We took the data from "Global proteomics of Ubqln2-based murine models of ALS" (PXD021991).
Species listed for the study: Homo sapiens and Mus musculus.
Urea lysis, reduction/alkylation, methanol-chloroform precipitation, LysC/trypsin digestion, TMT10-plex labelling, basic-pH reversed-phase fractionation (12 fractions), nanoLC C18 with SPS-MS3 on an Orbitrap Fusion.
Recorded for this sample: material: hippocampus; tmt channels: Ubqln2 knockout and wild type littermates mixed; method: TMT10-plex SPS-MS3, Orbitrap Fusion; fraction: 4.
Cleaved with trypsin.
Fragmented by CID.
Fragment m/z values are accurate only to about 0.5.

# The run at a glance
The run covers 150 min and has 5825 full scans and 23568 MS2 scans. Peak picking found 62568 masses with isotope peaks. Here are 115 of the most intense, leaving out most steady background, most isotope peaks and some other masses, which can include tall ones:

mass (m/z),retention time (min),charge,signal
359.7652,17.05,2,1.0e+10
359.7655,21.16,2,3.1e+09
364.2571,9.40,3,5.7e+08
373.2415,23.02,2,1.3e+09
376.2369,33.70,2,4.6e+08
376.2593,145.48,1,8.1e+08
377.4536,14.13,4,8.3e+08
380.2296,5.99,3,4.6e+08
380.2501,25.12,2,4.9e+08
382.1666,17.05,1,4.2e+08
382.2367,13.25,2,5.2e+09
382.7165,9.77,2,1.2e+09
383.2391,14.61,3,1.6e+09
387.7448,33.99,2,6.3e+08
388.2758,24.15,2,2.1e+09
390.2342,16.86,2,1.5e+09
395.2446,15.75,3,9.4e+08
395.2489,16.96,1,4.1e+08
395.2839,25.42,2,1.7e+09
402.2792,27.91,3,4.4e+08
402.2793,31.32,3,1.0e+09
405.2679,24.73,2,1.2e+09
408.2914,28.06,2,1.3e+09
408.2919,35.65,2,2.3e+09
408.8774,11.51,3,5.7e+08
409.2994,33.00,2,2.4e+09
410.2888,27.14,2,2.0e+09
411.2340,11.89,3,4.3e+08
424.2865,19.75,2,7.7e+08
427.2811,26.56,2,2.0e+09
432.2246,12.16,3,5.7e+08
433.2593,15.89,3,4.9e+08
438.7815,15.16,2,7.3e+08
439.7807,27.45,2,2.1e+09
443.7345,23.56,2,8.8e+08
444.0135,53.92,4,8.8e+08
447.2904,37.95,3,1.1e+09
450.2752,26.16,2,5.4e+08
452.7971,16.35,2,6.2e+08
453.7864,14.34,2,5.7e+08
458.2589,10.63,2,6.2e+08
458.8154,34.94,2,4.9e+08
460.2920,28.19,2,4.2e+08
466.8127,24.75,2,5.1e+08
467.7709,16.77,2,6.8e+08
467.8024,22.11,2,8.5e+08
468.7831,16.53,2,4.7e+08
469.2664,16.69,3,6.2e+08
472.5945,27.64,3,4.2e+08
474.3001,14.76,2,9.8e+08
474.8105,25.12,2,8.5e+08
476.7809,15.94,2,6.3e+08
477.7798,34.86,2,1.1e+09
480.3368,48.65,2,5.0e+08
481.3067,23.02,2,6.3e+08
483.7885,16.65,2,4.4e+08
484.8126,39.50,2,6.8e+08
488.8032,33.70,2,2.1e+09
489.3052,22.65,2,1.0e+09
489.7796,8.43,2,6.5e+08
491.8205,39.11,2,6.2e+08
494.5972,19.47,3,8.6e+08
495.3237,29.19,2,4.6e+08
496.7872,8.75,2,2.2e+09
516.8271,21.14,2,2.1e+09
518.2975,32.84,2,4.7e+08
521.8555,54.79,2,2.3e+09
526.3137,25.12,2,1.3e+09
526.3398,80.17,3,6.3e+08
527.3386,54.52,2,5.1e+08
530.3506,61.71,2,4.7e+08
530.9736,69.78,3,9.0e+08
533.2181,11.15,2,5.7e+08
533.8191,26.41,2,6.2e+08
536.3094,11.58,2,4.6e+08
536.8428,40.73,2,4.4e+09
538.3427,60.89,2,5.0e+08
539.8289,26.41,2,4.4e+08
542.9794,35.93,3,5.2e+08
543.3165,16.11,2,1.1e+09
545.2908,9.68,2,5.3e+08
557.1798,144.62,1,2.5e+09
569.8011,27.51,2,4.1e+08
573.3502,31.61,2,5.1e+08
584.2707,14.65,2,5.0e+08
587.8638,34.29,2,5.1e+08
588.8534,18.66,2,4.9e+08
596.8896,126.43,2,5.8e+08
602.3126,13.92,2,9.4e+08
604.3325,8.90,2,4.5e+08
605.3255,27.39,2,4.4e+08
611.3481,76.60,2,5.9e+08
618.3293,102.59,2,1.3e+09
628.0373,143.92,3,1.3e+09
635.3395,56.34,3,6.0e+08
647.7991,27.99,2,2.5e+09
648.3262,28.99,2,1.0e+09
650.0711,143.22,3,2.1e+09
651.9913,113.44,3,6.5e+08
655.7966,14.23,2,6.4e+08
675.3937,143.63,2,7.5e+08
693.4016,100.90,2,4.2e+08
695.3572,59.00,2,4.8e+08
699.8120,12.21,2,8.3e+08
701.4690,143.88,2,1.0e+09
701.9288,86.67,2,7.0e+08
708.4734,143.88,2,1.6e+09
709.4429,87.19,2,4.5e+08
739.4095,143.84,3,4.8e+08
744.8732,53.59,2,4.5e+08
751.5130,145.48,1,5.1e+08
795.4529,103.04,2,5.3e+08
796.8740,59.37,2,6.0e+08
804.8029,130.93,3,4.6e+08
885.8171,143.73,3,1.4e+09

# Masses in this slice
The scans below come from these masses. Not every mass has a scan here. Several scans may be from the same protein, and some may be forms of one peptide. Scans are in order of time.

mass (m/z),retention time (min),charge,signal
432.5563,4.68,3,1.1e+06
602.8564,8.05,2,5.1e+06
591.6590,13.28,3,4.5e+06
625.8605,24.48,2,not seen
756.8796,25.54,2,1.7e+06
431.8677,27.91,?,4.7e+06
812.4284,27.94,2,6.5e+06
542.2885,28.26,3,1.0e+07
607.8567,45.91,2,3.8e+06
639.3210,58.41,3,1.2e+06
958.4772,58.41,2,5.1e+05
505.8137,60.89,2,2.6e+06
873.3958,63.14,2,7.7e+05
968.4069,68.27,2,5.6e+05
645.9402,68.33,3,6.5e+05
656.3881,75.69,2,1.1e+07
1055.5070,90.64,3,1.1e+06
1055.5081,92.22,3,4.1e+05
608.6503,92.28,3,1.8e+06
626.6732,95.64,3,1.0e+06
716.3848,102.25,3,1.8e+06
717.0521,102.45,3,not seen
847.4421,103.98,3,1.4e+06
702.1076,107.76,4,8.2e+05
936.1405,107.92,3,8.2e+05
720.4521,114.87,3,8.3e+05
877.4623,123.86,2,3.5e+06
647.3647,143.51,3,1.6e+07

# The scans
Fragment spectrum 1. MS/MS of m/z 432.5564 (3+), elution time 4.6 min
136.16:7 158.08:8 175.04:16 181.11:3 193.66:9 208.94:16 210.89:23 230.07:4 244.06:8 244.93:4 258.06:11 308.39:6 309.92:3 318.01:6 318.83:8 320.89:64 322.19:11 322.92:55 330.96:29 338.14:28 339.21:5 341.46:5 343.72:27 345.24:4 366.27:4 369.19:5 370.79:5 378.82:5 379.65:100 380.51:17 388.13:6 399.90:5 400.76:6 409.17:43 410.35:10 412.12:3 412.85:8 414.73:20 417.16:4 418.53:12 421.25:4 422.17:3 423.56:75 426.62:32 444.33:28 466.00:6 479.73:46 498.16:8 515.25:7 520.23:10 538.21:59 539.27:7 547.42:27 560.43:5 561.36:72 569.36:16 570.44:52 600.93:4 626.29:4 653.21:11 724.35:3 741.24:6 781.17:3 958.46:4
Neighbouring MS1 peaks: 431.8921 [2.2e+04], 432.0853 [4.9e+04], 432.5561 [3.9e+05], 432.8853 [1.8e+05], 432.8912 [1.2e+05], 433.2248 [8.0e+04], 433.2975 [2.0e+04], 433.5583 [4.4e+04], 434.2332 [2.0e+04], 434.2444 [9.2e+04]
Peptide call: [+229.1629]-REQDEAYR
Estimated probability: 99%
Other contenders: n/a
Fragment assignments: 175.04: y1; 338.14: y2; 409.17: y3; 538.21: y4; 653.21: y5; 193.66: b1 2+; 515.25: b2; 258.06: b2 2+; 322.19: b3 2+; 379.65: b4 2+; 444.33: b5 2+; 958.46: b6; 479.73: b6 2+; 561.36: b7 2+; 158.08: y1-NH3; 520.23: y4-H2O; 626.29: b3-NH3; 426.62: parent-H2O 3+; 136.16: imm. Y; 410.35: y3 isotope; 539.27: y4 isotope

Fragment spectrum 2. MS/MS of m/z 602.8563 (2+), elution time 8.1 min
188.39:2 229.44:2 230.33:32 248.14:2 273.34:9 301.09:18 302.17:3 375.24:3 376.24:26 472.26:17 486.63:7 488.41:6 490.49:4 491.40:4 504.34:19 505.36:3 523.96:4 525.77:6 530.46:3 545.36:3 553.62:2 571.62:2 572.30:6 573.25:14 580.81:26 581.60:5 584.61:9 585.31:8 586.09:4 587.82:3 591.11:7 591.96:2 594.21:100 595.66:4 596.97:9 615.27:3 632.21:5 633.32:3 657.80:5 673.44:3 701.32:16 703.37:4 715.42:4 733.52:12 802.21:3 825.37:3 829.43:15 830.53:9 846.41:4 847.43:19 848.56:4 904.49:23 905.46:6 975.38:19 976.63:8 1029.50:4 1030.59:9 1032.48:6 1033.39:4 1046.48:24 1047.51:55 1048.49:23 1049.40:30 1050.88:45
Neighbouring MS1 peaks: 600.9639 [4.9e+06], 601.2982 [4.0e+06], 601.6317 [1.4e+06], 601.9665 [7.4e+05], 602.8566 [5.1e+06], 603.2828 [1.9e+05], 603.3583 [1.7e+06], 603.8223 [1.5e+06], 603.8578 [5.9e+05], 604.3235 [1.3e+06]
Peptide call: [+229.1629]-AGNTQQK[+229.1629]
Estimated probability: 99%
Other contenders: n/a
Fragment assignments: 376.24: y1; 504.34: y2; 733.52: y4; 847.43: y5; 904.49: y6; 301.09: b1; 472.26: b3; 573.25: b4; 701.32: b5; 829.43: b6; 615.27: y3-NH3; 715.42: y4-H2O; 273.34: a1; 594.21: parent-H2O 2+; 505.36: y2 isotope; 830.53: b6 isotope; 848.56: y5 isotope; 905.46: y6 isotope

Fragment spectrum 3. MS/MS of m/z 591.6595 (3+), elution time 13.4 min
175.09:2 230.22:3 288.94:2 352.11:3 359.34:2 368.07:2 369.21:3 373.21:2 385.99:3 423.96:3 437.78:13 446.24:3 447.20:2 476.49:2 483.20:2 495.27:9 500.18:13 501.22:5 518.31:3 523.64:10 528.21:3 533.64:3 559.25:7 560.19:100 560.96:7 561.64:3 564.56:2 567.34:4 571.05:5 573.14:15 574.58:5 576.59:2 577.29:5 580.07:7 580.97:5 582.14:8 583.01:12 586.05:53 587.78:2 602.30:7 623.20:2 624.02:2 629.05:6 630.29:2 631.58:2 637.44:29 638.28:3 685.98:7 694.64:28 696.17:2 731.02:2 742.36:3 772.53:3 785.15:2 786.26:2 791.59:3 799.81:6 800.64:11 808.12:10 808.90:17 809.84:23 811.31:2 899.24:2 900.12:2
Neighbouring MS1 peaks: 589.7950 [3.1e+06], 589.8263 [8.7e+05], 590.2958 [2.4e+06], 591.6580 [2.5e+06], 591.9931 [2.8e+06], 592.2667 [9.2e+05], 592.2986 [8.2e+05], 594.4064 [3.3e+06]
Peptide call: [+229.1629]-K[+229.1629]GTENGVENPNR
Estimated probability: 99%
Other contenders: n/a
Fragment assignments: 500.18: y4; 437.78: b4 2+; 495.27: b5 2+; 523.64: b6 2+; 573.14: b7 2+; 637.44: b8 2+; 694.64: b9 2+; 369.21: y3-NH3; 483.20: y4-NH3; 586.05: parent-H2O 3+; 501.22: y4 isotope

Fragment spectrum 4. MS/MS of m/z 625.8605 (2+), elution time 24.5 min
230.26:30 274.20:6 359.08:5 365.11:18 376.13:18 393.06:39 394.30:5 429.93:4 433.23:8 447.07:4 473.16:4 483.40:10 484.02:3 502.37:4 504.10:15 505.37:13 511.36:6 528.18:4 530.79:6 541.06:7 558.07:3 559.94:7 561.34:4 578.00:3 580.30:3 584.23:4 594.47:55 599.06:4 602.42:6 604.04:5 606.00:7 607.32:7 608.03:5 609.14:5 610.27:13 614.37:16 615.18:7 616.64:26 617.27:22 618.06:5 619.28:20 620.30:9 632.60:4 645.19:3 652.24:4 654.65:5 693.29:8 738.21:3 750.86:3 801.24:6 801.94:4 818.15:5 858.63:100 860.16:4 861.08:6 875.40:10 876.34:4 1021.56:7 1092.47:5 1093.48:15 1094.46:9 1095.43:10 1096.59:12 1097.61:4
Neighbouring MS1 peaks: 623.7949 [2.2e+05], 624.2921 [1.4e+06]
Peptide call: [+229.1629]-YPEQGAK[+229.1629]
Estimated probability: 90%
Other contenders: n/a
Fragment assignments: 376.13: y1; 504.10: y3; 858.63: y6; 393.06: b1; 619.28: b3; 875.40: b6; 359.08: y1-NH3; 365.11: a1; 616.64: parent-H2O 2+; 620.30: b3 isotope; 876.34: b6 isotope

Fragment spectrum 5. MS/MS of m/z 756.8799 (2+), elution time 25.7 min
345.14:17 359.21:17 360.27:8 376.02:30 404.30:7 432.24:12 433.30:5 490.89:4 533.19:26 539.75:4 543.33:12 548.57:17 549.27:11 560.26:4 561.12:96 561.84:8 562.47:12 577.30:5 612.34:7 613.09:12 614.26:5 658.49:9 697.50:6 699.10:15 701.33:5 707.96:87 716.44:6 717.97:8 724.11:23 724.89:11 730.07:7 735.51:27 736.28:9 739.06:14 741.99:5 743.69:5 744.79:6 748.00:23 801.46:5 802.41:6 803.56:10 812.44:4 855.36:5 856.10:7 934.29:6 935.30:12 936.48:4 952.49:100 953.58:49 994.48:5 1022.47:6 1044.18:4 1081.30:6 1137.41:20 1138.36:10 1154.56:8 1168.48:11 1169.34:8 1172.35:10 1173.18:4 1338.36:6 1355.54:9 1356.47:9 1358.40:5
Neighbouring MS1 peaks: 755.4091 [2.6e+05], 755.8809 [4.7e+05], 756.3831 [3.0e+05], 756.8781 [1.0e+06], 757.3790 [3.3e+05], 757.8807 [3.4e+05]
Peptide call: [+229.1629]-DSEPPGPIDNSR
Estimated probability: 99%
Other contenders: n/a
Fragment assignments: 376.02: y3; 701.33: y6; 855.36: y8; 952.49: y9; 1168.48: y11; 345.14: b1; 432.24: b2; 561.12: b3; 658.49: b4; 812.44: b6; 1022.47: b8; 1137.41: b9; 359.21: y3-NH3; 934.29: y9-H2O; 935.30: y9-NH3; 543.33: b3-H2O; 404.30: a2; 533.19: a3; 994.48: a8; 748.00: parent-H2O 2+; 433.30: b2 isotope; 936.48: y9-NH3 isotope; 953.58: y9 isotope; 1138.36: b9 isotope; 1169.34: y11 isotope

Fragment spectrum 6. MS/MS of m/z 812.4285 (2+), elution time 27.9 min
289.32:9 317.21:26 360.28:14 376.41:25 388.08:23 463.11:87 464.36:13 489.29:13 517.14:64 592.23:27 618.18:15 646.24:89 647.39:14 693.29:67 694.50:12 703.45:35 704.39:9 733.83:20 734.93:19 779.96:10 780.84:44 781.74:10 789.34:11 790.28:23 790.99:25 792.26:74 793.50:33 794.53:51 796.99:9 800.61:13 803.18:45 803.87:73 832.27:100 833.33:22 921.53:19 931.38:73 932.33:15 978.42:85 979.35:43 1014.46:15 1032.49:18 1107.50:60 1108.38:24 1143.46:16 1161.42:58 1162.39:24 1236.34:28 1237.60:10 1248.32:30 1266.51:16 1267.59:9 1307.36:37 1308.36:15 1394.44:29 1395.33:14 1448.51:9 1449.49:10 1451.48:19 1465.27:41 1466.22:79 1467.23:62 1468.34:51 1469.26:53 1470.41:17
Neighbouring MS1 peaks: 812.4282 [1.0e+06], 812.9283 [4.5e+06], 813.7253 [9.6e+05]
Peptide call: [+229.1629]-SAEEGEVTESK[+229.1629]
Estimated probability: 99%
Other contenders: n/a
Fragment assignments: 463.11: y2; 592.23: y3; 693.29: y4; 792.26: y5; 921.53: y6; 978.42: y7; 1107.50: y8; 1307.36: y10; 317.21: b1; 388.08: b2; 517.14: b3; 646.24: b4; 832.27: b6; 931.38: b7; 1032.49: b8; 1161.42: b9; 1248.32: b10; 1014.46: b8-H2O; 1143.46: b9-H2O; 489.29: a3; 618.18: a4; 803.18: parent-H2O 2+; 647.39: b4 isotope; 833.33: b6 isotope; 932.33: b7 isotope; 979.35: y7 isotope; 1108.38: y8 isotope; 1162.39: b9 isotope; 1308.36: y10 isotope

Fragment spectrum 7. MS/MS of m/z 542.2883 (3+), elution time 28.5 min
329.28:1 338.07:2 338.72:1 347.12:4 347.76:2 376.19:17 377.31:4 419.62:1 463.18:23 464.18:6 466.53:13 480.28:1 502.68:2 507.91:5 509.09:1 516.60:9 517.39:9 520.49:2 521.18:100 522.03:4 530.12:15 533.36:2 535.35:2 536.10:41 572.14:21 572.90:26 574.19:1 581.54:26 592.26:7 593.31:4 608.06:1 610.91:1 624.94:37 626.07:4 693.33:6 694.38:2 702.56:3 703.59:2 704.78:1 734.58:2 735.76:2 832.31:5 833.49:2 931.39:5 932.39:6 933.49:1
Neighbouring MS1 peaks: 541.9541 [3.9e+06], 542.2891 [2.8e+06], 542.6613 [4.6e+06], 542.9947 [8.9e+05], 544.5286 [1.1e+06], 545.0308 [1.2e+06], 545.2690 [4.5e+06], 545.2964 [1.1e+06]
Peptide call: [+229.1629]-SAEEGEVTESK[+229.1629] with an M+1 precursor
Estimated probability: 99%
Other contenders: n/a
Fragment assignments: 376.19: y1; 463.18: y2; 592.26: y3; 693.33: y4; 347.12: y4 2+; 832.31: b6; 931.39: b7; 466.53: b7 2+; 516.60: b8 2+; 581.54: b9 2+; 624.94: b10 2+; 572.14: b9-H2O 2+; 536.10: parent-H2O 3+; 377.31: y1 isotope; 464.18: y2 isotope; 593.31: y3 isotope; 694.38: y4 isotope; 833.49: b6 isotope

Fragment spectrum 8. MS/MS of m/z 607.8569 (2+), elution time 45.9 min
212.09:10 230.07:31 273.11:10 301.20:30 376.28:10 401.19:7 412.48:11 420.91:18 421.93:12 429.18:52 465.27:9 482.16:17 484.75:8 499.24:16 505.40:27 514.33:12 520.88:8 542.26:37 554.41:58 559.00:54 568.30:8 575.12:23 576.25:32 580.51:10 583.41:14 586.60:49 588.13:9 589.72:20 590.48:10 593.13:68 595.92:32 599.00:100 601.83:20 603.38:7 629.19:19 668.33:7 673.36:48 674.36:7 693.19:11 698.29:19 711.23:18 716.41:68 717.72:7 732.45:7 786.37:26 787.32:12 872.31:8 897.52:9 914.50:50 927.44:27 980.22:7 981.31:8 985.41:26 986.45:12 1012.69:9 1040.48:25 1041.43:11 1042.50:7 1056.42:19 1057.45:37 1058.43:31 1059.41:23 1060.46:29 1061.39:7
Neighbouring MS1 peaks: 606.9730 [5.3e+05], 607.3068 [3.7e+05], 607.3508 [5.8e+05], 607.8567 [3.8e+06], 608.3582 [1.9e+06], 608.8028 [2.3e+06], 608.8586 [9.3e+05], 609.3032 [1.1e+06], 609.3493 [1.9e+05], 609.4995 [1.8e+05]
Peptide call: [+229.1629]-AQISSPNLR
Estimated probability: 99%
Other contenders: n/a
Fragment assignments: 499.24: y4; 673.36: y6; 786.37: y7; 914.50: y8; 301.20: b1; 429.18: b2; 542.26: b3; 716.41: b5; 927.44: b7; 1040.48: b8; 568.30: y5-H2O; 698.29: b5-H2O; 273.11: a1; 401.19: a2; 514.33: a3; 599.00: parent-H2O 2+; 674.36: y6 isotope; 787.32: y7 isotope; 1041.43: b8 isotope

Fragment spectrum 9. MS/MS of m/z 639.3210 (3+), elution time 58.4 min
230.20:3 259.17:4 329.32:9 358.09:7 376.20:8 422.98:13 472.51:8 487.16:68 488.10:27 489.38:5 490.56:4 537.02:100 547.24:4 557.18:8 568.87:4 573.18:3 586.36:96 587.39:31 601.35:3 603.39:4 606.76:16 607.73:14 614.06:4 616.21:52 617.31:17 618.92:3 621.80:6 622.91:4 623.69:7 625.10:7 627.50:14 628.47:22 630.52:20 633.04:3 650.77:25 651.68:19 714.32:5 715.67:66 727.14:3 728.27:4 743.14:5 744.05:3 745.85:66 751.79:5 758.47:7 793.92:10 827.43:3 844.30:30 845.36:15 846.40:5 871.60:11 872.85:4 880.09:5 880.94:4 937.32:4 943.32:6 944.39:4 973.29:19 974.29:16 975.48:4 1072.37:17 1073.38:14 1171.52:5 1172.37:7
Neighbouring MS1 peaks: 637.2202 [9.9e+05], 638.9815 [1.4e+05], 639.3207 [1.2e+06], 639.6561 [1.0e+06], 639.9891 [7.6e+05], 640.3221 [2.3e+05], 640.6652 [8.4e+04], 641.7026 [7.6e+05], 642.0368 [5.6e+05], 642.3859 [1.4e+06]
Peptide call: [+229.1629]-VPSSDEEVVEEPQSR
Estimated probability: 99%
Other contenders: n/a
Fragment assignments: 487.16: y4; 616.21: y5; 943.32: y8; 601.35: y10 2+; 745.85: y13 2+; 973.29: b7; 1171.52: b9; 586.36: b9 2+; 650.77: b10 2+; 715.67: b11 2+; 871.60: b14 2+; 727.14: y6-H2O; 728.27: y6-NH3; 537.02: y9 2+ or b8 2+; 844.30: y7 or b6; 1072.37: y9 or b8; 488.10: y4 isotope; 617.31: y5 isotope; 944.39: y8 isotope

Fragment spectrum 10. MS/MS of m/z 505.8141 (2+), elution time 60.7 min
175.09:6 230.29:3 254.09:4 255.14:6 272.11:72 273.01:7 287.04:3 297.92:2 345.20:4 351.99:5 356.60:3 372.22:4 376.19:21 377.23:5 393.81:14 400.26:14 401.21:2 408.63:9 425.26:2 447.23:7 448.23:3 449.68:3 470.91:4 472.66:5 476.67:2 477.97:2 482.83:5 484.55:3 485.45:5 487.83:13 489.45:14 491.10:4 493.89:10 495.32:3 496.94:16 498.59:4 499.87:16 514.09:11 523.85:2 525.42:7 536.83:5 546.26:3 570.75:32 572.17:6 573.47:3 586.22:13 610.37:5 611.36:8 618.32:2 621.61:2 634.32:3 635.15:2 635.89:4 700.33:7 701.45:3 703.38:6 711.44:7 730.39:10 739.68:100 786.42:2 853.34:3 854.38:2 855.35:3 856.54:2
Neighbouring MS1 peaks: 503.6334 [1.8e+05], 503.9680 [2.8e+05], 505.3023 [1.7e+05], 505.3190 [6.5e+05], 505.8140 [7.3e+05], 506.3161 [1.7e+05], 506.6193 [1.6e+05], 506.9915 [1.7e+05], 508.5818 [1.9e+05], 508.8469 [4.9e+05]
Peptide call: [+229.1629]-GIPLEPR
Estimated probability: 95%
Other contenders: n/a
Fragment assignments: 175.09: y1; 272.11: y2; 401.21: y3; 514.09: y4; 611.36: y5; 400.26: b2; 610.37: b4; 254.09: y2-H2O; 255.14: y2-NH3; 372.22: a2; 711.44: a5; 496.94: parent-H2O 2+

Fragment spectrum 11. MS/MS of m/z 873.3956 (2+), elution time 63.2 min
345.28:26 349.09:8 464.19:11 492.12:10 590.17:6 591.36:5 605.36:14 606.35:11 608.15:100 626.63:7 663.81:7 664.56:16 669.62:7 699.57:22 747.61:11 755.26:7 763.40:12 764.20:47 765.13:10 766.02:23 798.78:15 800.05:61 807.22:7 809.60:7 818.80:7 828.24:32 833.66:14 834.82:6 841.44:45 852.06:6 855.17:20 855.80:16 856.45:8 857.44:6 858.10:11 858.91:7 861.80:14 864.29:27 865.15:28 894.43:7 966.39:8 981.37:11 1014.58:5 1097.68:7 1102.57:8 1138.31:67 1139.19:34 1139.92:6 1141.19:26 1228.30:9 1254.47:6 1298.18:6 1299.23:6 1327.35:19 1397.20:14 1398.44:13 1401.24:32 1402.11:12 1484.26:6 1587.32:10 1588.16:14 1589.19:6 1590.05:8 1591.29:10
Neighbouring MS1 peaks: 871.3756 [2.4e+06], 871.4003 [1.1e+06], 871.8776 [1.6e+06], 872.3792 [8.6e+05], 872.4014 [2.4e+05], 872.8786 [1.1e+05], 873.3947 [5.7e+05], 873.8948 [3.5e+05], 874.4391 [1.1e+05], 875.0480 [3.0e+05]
Peptide call: [+229.1629]-DFLC[+57.0215]SNGDC[+57.0215]VSSR
Estimated probability: 99%
Other contenders: n/a
Fragment assignments: 349.09: y3; 608.15: y5; 894.43: y8; 981.37: y9; 1141.19: y10; 1254.47: y11; 1401.24: y12; 492.12: b2; 605.36: b3; 852.06: b5; 966.39: b6; 1138.31: b8; 1298.18: b9; 1397.20: b10; 1484.26: b11; 590.17: y5-H2O; 464.19: a2; 864.29: parent-H2O 2+; 1139.19: b8 isotope; 1299.23: b9 isotope; 1402.11: y12 isotope

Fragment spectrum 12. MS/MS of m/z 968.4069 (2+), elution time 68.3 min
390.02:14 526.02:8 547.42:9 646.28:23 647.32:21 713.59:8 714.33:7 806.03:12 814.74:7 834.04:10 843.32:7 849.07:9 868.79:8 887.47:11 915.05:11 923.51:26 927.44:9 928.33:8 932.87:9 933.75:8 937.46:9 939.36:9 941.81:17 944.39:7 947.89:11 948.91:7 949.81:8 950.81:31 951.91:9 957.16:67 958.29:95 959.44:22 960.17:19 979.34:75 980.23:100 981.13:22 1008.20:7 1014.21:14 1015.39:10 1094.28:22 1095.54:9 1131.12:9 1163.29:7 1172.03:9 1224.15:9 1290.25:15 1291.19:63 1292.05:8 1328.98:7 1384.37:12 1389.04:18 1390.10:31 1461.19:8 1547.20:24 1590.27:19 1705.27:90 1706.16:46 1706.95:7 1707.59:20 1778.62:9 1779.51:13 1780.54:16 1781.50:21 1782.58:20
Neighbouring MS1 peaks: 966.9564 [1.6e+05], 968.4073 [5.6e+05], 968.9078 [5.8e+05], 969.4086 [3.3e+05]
Peptide call: [+229.1629]-C[+57.0215]YC[+57.0215]EDGFEVAEDGR
Estimated probability: 99%
Other contenders: n/a
Fragment assignments: 646.28: y6; 979.34: y9; 1094.28: y10; 390.02: b1; 957.16: b5; 1014.21: b6; 1290.25: b8; 939.36: b5-H2O; 1015.39: b6 isotope

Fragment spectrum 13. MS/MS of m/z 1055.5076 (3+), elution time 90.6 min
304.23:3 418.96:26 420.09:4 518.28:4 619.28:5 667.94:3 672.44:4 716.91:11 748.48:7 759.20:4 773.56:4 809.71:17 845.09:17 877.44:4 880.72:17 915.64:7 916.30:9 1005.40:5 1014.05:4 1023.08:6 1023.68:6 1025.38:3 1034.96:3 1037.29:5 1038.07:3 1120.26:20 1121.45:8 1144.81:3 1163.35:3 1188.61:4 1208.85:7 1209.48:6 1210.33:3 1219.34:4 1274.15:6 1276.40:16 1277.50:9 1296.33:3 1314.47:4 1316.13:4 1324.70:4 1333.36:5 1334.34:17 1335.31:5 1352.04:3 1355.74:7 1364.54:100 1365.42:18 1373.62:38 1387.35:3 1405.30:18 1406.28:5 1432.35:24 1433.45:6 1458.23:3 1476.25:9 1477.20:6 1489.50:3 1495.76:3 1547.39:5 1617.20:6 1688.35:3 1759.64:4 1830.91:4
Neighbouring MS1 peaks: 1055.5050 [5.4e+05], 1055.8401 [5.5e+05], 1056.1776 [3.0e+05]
Peptide call: [+229.1629]-ATAQASSSTELGVGGAAAADVDQEETVDER
Estimated probability: 99%
Other contenders: n/a
Fragment assignments: 418.96: y3; 619.28: y5; 1005.40: y8; 1120.26: y9; 1219.34: y10; 1334.34: y11; 1405.30: y12; 1476.25: y13; 1547.39: y14; 759.20: b6; 1163.35: b10; 1276.40: b11; 1333.36: b12; 716.91: b13 2+; 1489.50: b14; 845.09: b17 2+; 1759.64: b18; 880.72: b18 2+; 1830.91: b19; 1023.08: b21 2+; 1208.85: b24 2+; 1373.62: b27 2+; 1495.76: b29 2+; 1387.35: y12-H2O; 1364.54: b27-H2O 2+; 809.71: y15 2+ or b16 2+; 1432.35: y29 2+ or b13; 420.09: y3 isotope; 1121.45: y9 isotope; 1277.50: b11 isotope; 1335.31: y11 isotope; 1406.28: y12 isotope; 1477.20: y13 isotope

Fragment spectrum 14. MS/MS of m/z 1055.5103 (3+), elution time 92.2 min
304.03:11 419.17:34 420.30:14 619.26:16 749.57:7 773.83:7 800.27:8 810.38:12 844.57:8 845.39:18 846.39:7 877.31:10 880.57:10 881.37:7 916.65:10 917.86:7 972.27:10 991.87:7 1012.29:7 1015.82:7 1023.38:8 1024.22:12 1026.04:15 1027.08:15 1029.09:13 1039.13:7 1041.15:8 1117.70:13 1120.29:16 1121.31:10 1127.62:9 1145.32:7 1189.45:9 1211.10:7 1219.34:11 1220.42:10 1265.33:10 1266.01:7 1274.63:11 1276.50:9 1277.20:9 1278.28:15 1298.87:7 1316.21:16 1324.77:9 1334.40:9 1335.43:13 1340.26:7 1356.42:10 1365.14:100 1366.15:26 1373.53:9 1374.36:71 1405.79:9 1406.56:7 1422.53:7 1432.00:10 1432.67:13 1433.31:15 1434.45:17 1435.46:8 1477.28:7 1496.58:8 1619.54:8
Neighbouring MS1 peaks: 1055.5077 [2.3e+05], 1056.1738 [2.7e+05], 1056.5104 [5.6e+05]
Same precursor as scan 13, but 2 min later. Shared peaks include that scan's b17 2+, b18 2+, b21 2+, y3, y5, y9, y10 and y11.
Peptide call: [+229.1629]-ATAQASSSTELGVGGAAAADVDQEETVDER
Estimated probability: 90%
Other contenders: n/a
Fragment assignments: 304.03: y2; 419.17: y3; 619.26: y5; 877.31: y7; 1120.29: y9; 1219.34: y10; 1334.40: y11; 1276.50: b11; 773.83: b15 2+; 845.39: b17 2+; 880.57: b18 2+; 1023.38: b21 2+; 800.27: b16-H2O 2+; 1365.14: b27-H2O 2+ or b27-NH3 2+; 1432.67: b13 or y29 2+; 1121.31: y9 isotope; 1220.42: y10 isotope

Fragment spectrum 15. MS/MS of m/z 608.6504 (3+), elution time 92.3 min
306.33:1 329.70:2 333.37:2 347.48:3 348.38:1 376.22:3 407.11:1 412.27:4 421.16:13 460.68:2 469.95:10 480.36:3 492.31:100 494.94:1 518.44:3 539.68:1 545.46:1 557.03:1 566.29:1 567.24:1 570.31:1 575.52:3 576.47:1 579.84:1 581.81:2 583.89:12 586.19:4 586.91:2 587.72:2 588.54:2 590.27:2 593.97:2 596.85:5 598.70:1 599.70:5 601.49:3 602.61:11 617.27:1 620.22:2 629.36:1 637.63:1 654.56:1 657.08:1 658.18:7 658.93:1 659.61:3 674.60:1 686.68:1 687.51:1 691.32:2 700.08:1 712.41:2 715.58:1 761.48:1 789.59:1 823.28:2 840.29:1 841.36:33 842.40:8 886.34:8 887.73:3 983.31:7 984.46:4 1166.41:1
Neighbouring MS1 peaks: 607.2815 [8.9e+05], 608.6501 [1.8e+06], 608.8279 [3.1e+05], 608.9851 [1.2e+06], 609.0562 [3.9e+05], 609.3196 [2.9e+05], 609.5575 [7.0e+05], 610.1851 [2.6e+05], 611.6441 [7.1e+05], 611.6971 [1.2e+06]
Peptide call: [+229.1629]-HLMTEPPMPEVSAR
Estimated probability: 99%
Other contenders: n/a
Fragment assignments: 658.18: y6; 886.34: y8; 983.31: y9; 492.31: y9 2+; 480.36: b2; 712.41: b4; 841.36: b5; 421.16: b5 2+; 469.95: b6 2+; 518.44: b7 2+; 583.89: b8 2+; 602.61: parent-H2O 3+; 842.40: b5 isotope; 984.46: y9 isotope

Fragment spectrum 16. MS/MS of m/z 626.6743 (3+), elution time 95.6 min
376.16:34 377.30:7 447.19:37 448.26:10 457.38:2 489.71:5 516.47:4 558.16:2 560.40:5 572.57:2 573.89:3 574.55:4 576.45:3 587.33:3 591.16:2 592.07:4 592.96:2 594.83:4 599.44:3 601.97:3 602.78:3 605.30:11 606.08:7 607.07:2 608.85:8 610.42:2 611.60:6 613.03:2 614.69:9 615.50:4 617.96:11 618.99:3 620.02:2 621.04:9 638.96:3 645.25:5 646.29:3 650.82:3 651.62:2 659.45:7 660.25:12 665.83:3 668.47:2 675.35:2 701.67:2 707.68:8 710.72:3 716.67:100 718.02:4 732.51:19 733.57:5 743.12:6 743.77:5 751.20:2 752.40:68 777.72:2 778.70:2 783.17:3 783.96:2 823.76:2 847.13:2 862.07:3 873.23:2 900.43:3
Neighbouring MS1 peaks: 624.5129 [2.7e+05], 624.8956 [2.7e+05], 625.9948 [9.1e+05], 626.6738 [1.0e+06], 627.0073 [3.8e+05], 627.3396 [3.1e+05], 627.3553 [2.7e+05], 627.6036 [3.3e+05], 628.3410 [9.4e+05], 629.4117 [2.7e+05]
Peptide call: [+229.1629]-NLTSSPAMN[+0.9840]GDLAK[+229.1629]
Estimated probability: 90%
Other contenders: n/a
Fragment assignments: 376.16: y1; 447.19: y2; 560.40: y3; 675.35: y4; 457.38: b2; 645.25: b4; 900.43: b7; 660.25: b11 2+; 716.67: b12 2+; 732.51: y5 or b5; 621.04: parent-H2O 3+; 377.30: y1 isotope; 448.26: y2 isotope

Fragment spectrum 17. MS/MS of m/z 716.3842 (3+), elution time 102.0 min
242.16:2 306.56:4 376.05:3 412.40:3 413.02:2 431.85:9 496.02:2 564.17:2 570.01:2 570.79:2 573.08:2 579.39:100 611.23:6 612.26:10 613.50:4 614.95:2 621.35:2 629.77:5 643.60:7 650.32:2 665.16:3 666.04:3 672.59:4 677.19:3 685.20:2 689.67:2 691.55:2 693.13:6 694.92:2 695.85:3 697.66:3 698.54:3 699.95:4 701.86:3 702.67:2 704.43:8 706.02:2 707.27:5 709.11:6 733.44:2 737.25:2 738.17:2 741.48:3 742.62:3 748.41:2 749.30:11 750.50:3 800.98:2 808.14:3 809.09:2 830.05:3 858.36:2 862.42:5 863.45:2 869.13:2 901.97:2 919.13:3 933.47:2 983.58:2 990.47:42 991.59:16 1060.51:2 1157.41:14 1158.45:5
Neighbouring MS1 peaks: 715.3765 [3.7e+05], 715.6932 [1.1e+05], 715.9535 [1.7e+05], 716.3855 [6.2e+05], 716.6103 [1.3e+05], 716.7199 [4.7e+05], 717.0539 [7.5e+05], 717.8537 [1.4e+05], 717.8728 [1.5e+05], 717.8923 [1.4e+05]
Peptide call: [+229.1629]-FSEGVLQPPSQDQEK[+229.1629]
Estimated probability: 99%
Other contenders: n/a
Fragment assignments: 376.05: y1; 1060.51: y7; 1157.41: y8; 579.39: y8 2+; 699.95: y10 2+; 650.32: b4; 862.42: b6; 431.85: b6 2+; 990.47: b7; 858.36: y5-H2O; 749.30: b5 or y11 2+; 863.45: b6 isotope; 991.59: b7 isotope; 1158.45: y8 isotope

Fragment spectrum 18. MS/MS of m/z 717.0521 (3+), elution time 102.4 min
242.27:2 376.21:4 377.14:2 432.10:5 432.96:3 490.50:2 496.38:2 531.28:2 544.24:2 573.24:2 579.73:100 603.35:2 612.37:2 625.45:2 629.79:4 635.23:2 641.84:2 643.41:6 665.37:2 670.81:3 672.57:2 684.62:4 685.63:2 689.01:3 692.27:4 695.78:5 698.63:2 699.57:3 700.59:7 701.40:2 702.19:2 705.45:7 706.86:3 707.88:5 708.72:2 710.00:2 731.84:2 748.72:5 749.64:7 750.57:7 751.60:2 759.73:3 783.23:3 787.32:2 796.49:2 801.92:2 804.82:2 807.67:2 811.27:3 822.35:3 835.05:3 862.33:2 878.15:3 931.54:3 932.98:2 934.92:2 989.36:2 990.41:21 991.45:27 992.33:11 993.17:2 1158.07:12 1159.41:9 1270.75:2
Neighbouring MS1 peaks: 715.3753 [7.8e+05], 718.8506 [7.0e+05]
Peptide call: [+229.1629]-FSEGVLQPPSQDQEK[+229.1629] with an M+2 precursor
Estimated probability: 98%
Other contenders: n/a
Fragment assignments: 748.72: y4; 531.28: y7 2+; 1158.07: y8; 579.73: y8 2+; 990.41: b7; 822.35: b13 2+

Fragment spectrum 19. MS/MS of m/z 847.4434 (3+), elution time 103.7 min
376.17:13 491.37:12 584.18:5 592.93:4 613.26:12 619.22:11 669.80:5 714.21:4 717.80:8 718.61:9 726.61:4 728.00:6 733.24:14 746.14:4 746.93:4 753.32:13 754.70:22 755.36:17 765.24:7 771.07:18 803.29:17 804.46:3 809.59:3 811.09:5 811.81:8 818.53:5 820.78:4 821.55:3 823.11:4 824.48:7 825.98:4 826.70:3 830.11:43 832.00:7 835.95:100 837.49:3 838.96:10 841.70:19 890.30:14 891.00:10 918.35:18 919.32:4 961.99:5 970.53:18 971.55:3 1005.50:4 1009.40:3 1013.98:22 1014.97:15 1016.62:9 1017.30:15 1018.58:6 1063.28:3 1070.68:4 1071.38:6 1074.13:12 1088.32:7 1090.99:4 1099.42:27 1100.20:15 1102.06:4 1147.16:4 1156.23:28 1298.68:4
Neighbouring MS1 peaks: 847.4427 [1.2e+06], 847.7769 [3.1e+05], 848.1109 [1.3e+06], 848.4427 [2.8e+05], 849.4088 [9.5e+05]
Peptide call: QTIGNSC[+57.0215]GTIGLIHAVANNQDK[+229.1629]
Estimated probability: 99%
Other contenders: n/a
Fragment assignments: 376.17: y1; 619.22: y3; 733.24: y4; 918.35: y6; 1017.30: y7; 613.26: y9 2+; 669.80: y10 2+; 754.70: y12 2+; 890.30: y15 2+; 970.53: y16 2+; 1013.98: y17 2+; 1099.42: y19 2+; 1156.23: y20 2+; 771.07: y20 3+; 584.18: b6-NH3; 753.32: b15-H2O 2+; 1016.62: b20-H2O 2+; 1074.13: b21-H2O 2+; 811.81: b16 2+ or y13 2+; 841.70: parent-H2O 3+

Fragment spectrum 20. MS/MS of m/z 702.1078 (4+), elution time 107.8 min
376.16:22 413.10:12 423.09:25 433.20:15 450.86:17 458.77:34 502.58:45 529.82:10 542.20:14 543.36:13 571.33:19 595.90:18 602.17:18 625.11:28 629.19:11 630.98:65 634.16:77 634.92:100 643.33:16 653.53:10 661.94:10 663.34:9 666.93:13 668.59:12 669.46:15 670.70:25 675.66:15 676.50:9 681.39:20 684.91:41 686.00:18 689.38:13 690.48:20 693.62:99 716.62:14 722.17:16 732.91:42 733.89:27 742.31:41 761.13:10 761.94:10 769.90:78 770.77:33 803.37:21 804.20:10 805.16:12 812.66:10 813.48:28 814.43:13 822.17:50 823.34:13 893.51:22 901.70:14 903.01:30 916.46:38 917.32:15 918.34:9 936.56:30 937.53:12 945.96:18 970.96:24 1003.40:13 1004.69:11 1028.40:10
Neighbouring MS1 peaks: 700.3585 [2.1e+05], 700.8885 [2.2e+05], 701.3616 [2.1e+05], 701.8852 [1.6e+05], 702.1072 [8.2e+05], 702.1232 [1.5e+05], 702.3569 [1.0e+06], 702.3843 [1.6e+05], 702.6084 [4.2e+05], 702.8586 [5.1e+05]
Peptide call: [+229.1629]-LNSVC[+57.0215]ISC[+57.0215]C[+57.0215]NTPLC[+57.0215]NGPRPK[+229.1629]
Estimated probability: 99%
Other contenders: n/a
Fragment assignments: 376.16: y1; 629.19: y3; 684.91: y10 2+; 742.31: y11 2+; 822.17: y12 2+; 630.98: y14 3+; 643.33: b4; 803.37: b5; 916.46: b6; 769.90: b11 2+; 804.20: b5 isotope; 917.32: b6 isotope

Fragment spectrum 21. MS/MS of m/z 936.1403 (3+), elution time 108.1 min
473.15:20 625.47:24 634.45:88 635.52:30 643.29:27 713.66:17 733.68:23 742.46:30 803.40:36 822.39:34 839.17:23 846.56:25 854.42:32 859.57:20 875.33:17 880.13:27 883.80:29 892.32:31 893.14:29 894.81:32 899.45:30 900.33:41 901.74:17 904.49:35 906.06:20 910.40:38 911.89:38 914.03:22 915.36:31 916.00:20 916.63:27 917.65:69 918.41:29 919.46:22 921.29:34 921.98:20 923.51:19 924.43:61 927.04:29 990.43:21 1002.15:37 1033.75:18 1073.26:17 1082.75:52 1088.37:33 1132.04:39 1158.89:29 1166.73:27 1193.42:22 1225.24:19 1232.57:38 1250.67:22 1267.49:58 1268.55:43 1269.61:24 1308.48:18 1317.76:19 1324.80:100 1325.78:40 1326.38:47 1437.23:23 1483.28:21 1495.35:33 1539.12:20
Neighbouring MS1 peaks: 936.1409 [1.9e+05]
Peptide call: [+229.1629]-LNSVC[+57.0215]ISC[+57.0215]C[+57.0215]NTPLC[+57.0215]NGPRPK[+229.1629] with an M+1 precursor
Estimated probability: 85%
Other contenders: [+229.1629]-LNSVC[+57.0215]ISC[+57.0215]C[+57.0215]N[+0.9840]TPLC[+57.0215]NGPRPK[+229.1629] (confidence 5%); [+229.1629]-LNSVC[+57.0215]ISC[+57.0215]C[+57.0215]NTPLC[+57.0215]N[+0.9840]GPRPK[+229.1629] (confidence 5%)
The extra dalton could be deamidation or an isotope peak.
Fragment assignments, taking the likeliest candidate: 473.15: y2; 1267.49: y9; 634.45: y9 2+; 822.39: y12 2+; 901.74: y13 2+; 1002.15: y15 2+; 1132.04: y17 2+; 1232.57: y19 2+; 643.29: b4; 803.40: b5; 916.63: b6; 875.33: b13 2+; 1250.67: y9-NH3; 899.45: b6-NH3; 1268.55: y9 isotope

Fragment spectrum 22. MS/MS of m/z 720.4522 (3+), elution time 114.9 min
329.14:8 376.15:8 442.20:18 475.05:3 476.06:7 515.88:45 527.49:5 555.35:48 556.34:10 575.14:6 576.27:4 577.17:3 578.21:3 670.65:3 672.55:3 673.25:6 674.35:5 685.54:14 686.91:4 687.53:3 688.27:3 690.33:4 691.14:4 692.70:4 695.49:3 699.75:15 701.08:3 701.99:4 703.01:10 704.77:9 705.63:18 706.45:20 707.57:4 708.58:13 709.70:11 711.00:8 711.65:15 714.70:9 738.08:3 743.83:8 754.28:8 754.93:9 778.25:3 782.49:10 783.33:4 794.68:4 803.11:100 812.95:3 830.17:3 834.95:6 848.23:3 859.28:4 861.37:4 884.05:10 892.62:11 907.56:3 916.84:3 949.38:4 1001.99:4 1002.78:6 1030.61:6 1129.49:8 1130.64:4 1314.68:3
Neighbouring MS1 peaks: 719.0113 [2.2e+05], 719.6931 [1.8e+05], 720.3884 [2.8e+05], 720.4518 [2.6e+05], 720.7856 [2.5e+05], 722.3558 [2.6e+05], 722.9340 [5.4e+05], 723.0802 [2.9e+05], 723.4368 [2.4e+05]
Peptide call: [+229.1629]-VLLPPPPADK[+229.1629]PAEK[+229.1629]
Estimated probability: 99%
Other contenders: n/a
Fragment assignments: 376.15: y1; 673.25: y4; 1030.61: y5; 515.88: y5 2+; 705.63: y9 2+; 754.93: y10 2+; 803.11: y11 2+; 329.14: b1; 442.20: b2; 555.35: b3; 1129.49: b9; 743.83: b10 2+; 892.62: b13 2+; 714.70: parent-H2O 3+; 556.34: b3 isotope; 1130.64: b9 isotope

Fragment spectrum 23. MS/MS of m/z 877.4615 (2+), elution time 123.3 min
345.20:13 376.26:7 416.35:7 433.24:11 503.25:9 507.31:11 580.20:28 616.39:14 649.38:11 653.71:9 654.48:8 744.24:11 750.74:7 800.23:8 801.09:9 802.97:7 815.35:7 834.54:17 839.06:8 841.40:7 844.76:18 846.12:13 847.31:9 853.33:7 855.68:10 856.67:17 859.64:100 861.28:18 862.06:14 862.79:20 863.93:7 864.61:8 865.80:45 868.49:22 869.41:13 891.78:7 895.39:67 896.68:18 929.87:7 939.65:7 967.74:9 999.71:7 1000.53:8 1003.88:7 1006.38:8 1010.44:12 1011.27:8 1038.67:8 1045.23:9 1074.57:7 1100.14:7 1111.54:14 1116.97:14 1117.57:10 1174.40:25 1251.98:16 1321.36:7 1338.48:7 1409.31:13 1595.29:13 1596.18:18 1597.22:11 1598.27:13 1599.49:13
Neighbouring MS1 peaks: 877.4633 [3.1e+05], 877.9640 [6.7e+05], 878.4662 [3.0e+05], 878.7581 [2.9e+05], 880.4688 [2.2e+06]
Peptide call: [+229.1629]-DASLQDWEFGK[+229.1629]
Estimated probability: 99%
Other contenders: n/a
Fragment assignments: 376.26: y1; 433.24: y2; 580.20: y3; 895.39: y5; 1010.44: y6; 1338.48: y9; 345.20: b1; 503.25: b3; 616.39: b4; 744.24: b5; 859.64: b6; 1045.23: b7; 1174.40: b8; 841.40: b6-H2O; 868.49: parent-H2O 2+; 1011.27: y6 isotope

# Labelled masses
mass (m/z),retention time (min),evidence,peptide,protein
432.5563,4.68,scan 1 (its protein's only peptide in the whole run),[+229.1629]-REQDEAYR,Faf1 (rests on one peptide)
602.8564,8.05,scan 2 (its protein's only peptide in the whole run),[+229.1629]-AGNTQQK[+229.1629],Zfyve19 (rests on one peptide)
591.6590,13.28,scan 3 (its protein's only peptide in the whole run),[+229.1629]-K[+229.1629]GTENGVENPNR,Tram1l1 (rests on one peptide)
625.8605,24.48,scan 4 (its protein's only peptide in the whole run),[+229.1629]-YPEQGAK[+229.1629],Unc80 (rests on one peptide)
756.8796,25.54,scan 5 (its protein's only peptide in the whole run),[+229.1629]-DSEPPGPIDNSR,Usp20 (rests on one peptide)
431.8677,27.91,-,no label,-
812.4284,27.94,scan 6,[+229.1629]-SAEEGEVTESK[+229.1629],Tnks1bp1
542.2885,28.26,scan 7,[+229.1629]-SAEEGEVTESK[+229.1629] with an M+1 precursor,Tnks1bp1
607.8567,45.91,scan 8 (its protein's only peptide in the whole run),[+229.1629]-AQISSPNLR,Sh3pxd2a (rests on one peptide)
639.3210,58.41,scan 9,[+229.1629]-VPSSDEEVVEEPQSR,Tnks1bp1
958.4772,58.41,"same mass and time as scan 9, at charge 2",[+229.1629]-VPSSDEEVVEEPQSR,Tnks1bp1
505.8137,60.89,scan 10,[+229.1629]-GIPLEPR,Lrp1b
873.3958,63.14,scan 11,[+229.1629]-DFLC[+57.0215]SNGDC[+57.0215]VSSR,Lrp1b
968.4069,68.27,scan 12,[+229.1629]-C[+57.0215]YC[+57.0215]EDGFEVAEDGR,Lrp1b
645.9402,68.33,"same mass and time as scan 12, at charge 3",[+229.1629]-C[+57.0215]YC[+57.0215]EDGFEVAEDGR,Lrp1b
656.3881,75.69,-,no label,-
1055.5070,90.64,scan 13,[+229.1629]-ATAQASSSTELGVGGAAAADVDQEETVDER,Rnf14
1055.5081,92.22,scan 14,[+229.1629]-ATAQASSSTELGVGGAAAADVDQEETVDER,Rnf14
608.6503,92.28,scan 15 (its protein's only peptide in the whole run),[+229.1629]-HLMTEPPMPEVSAR,Bbs9 (rests on one peptide)
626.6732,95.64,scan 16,[+229.1629]-NLTSSPAMN[+0.9840]GDLAK[+229.1629],Tnks1bp1
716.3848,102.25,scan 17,[+229.1629]-FSEGVLQPPSQDQEK[+229.1629],Tnks1bp1
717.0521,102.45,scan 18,[+229.1629]-FSEGVLQPPSQDQEK[+229.1629] with an M+2 precursor,Tnks1bp1
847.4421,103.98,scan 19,QTIGNSC[+57.0215]GTIGLIHAVANNQDK[+229.1629],Uchl1
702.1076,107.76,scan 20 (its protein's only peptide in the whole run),[+229.1629]-LNSVC[+57.0215]ISC[+57.0215]C[+57.0215]NTPLC[+57.0215]NGPRPK[+229.1629],Lypd1 (rests on one peptide)
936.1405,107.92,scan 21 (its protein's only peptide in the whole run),[+229.1629]-LNSVC[+57.0215]ISC[+57.0215]C[+57.0215]NTPLC[+57.0215]NGPRPK[+229.1629] with an M+1 precursor,Lypd1 (rests on one peptide)
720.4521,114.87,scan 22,[+229.1629]-VLLPPPPADK[+229.1629]PAEK[+229.1629],Pdzd8
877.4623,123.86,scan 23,[+229.1629]-DASLQDWEFGK[+229.1629],Tnks1bp1
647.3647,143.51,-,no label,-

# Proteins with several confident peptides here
- Scans 6, 7, 9, 16, 17, 18 and 23: 5 peptides of 182 kDa tankyrase-1-binding protein (Tnks1bp1, P58871). These scans cover residues 243-256, 428-442, 874-884, 1609-1623 and 1657-1667 of its 1720 residues.
- Scans 10, 11 and 12: 3 peptides of Low-density lipoprotein receptor-related protein 1B (Lrp1b, Q9JI18). These scans cover residues 138-151, 1891-1897 and 3519-3531 of its 4599 residues.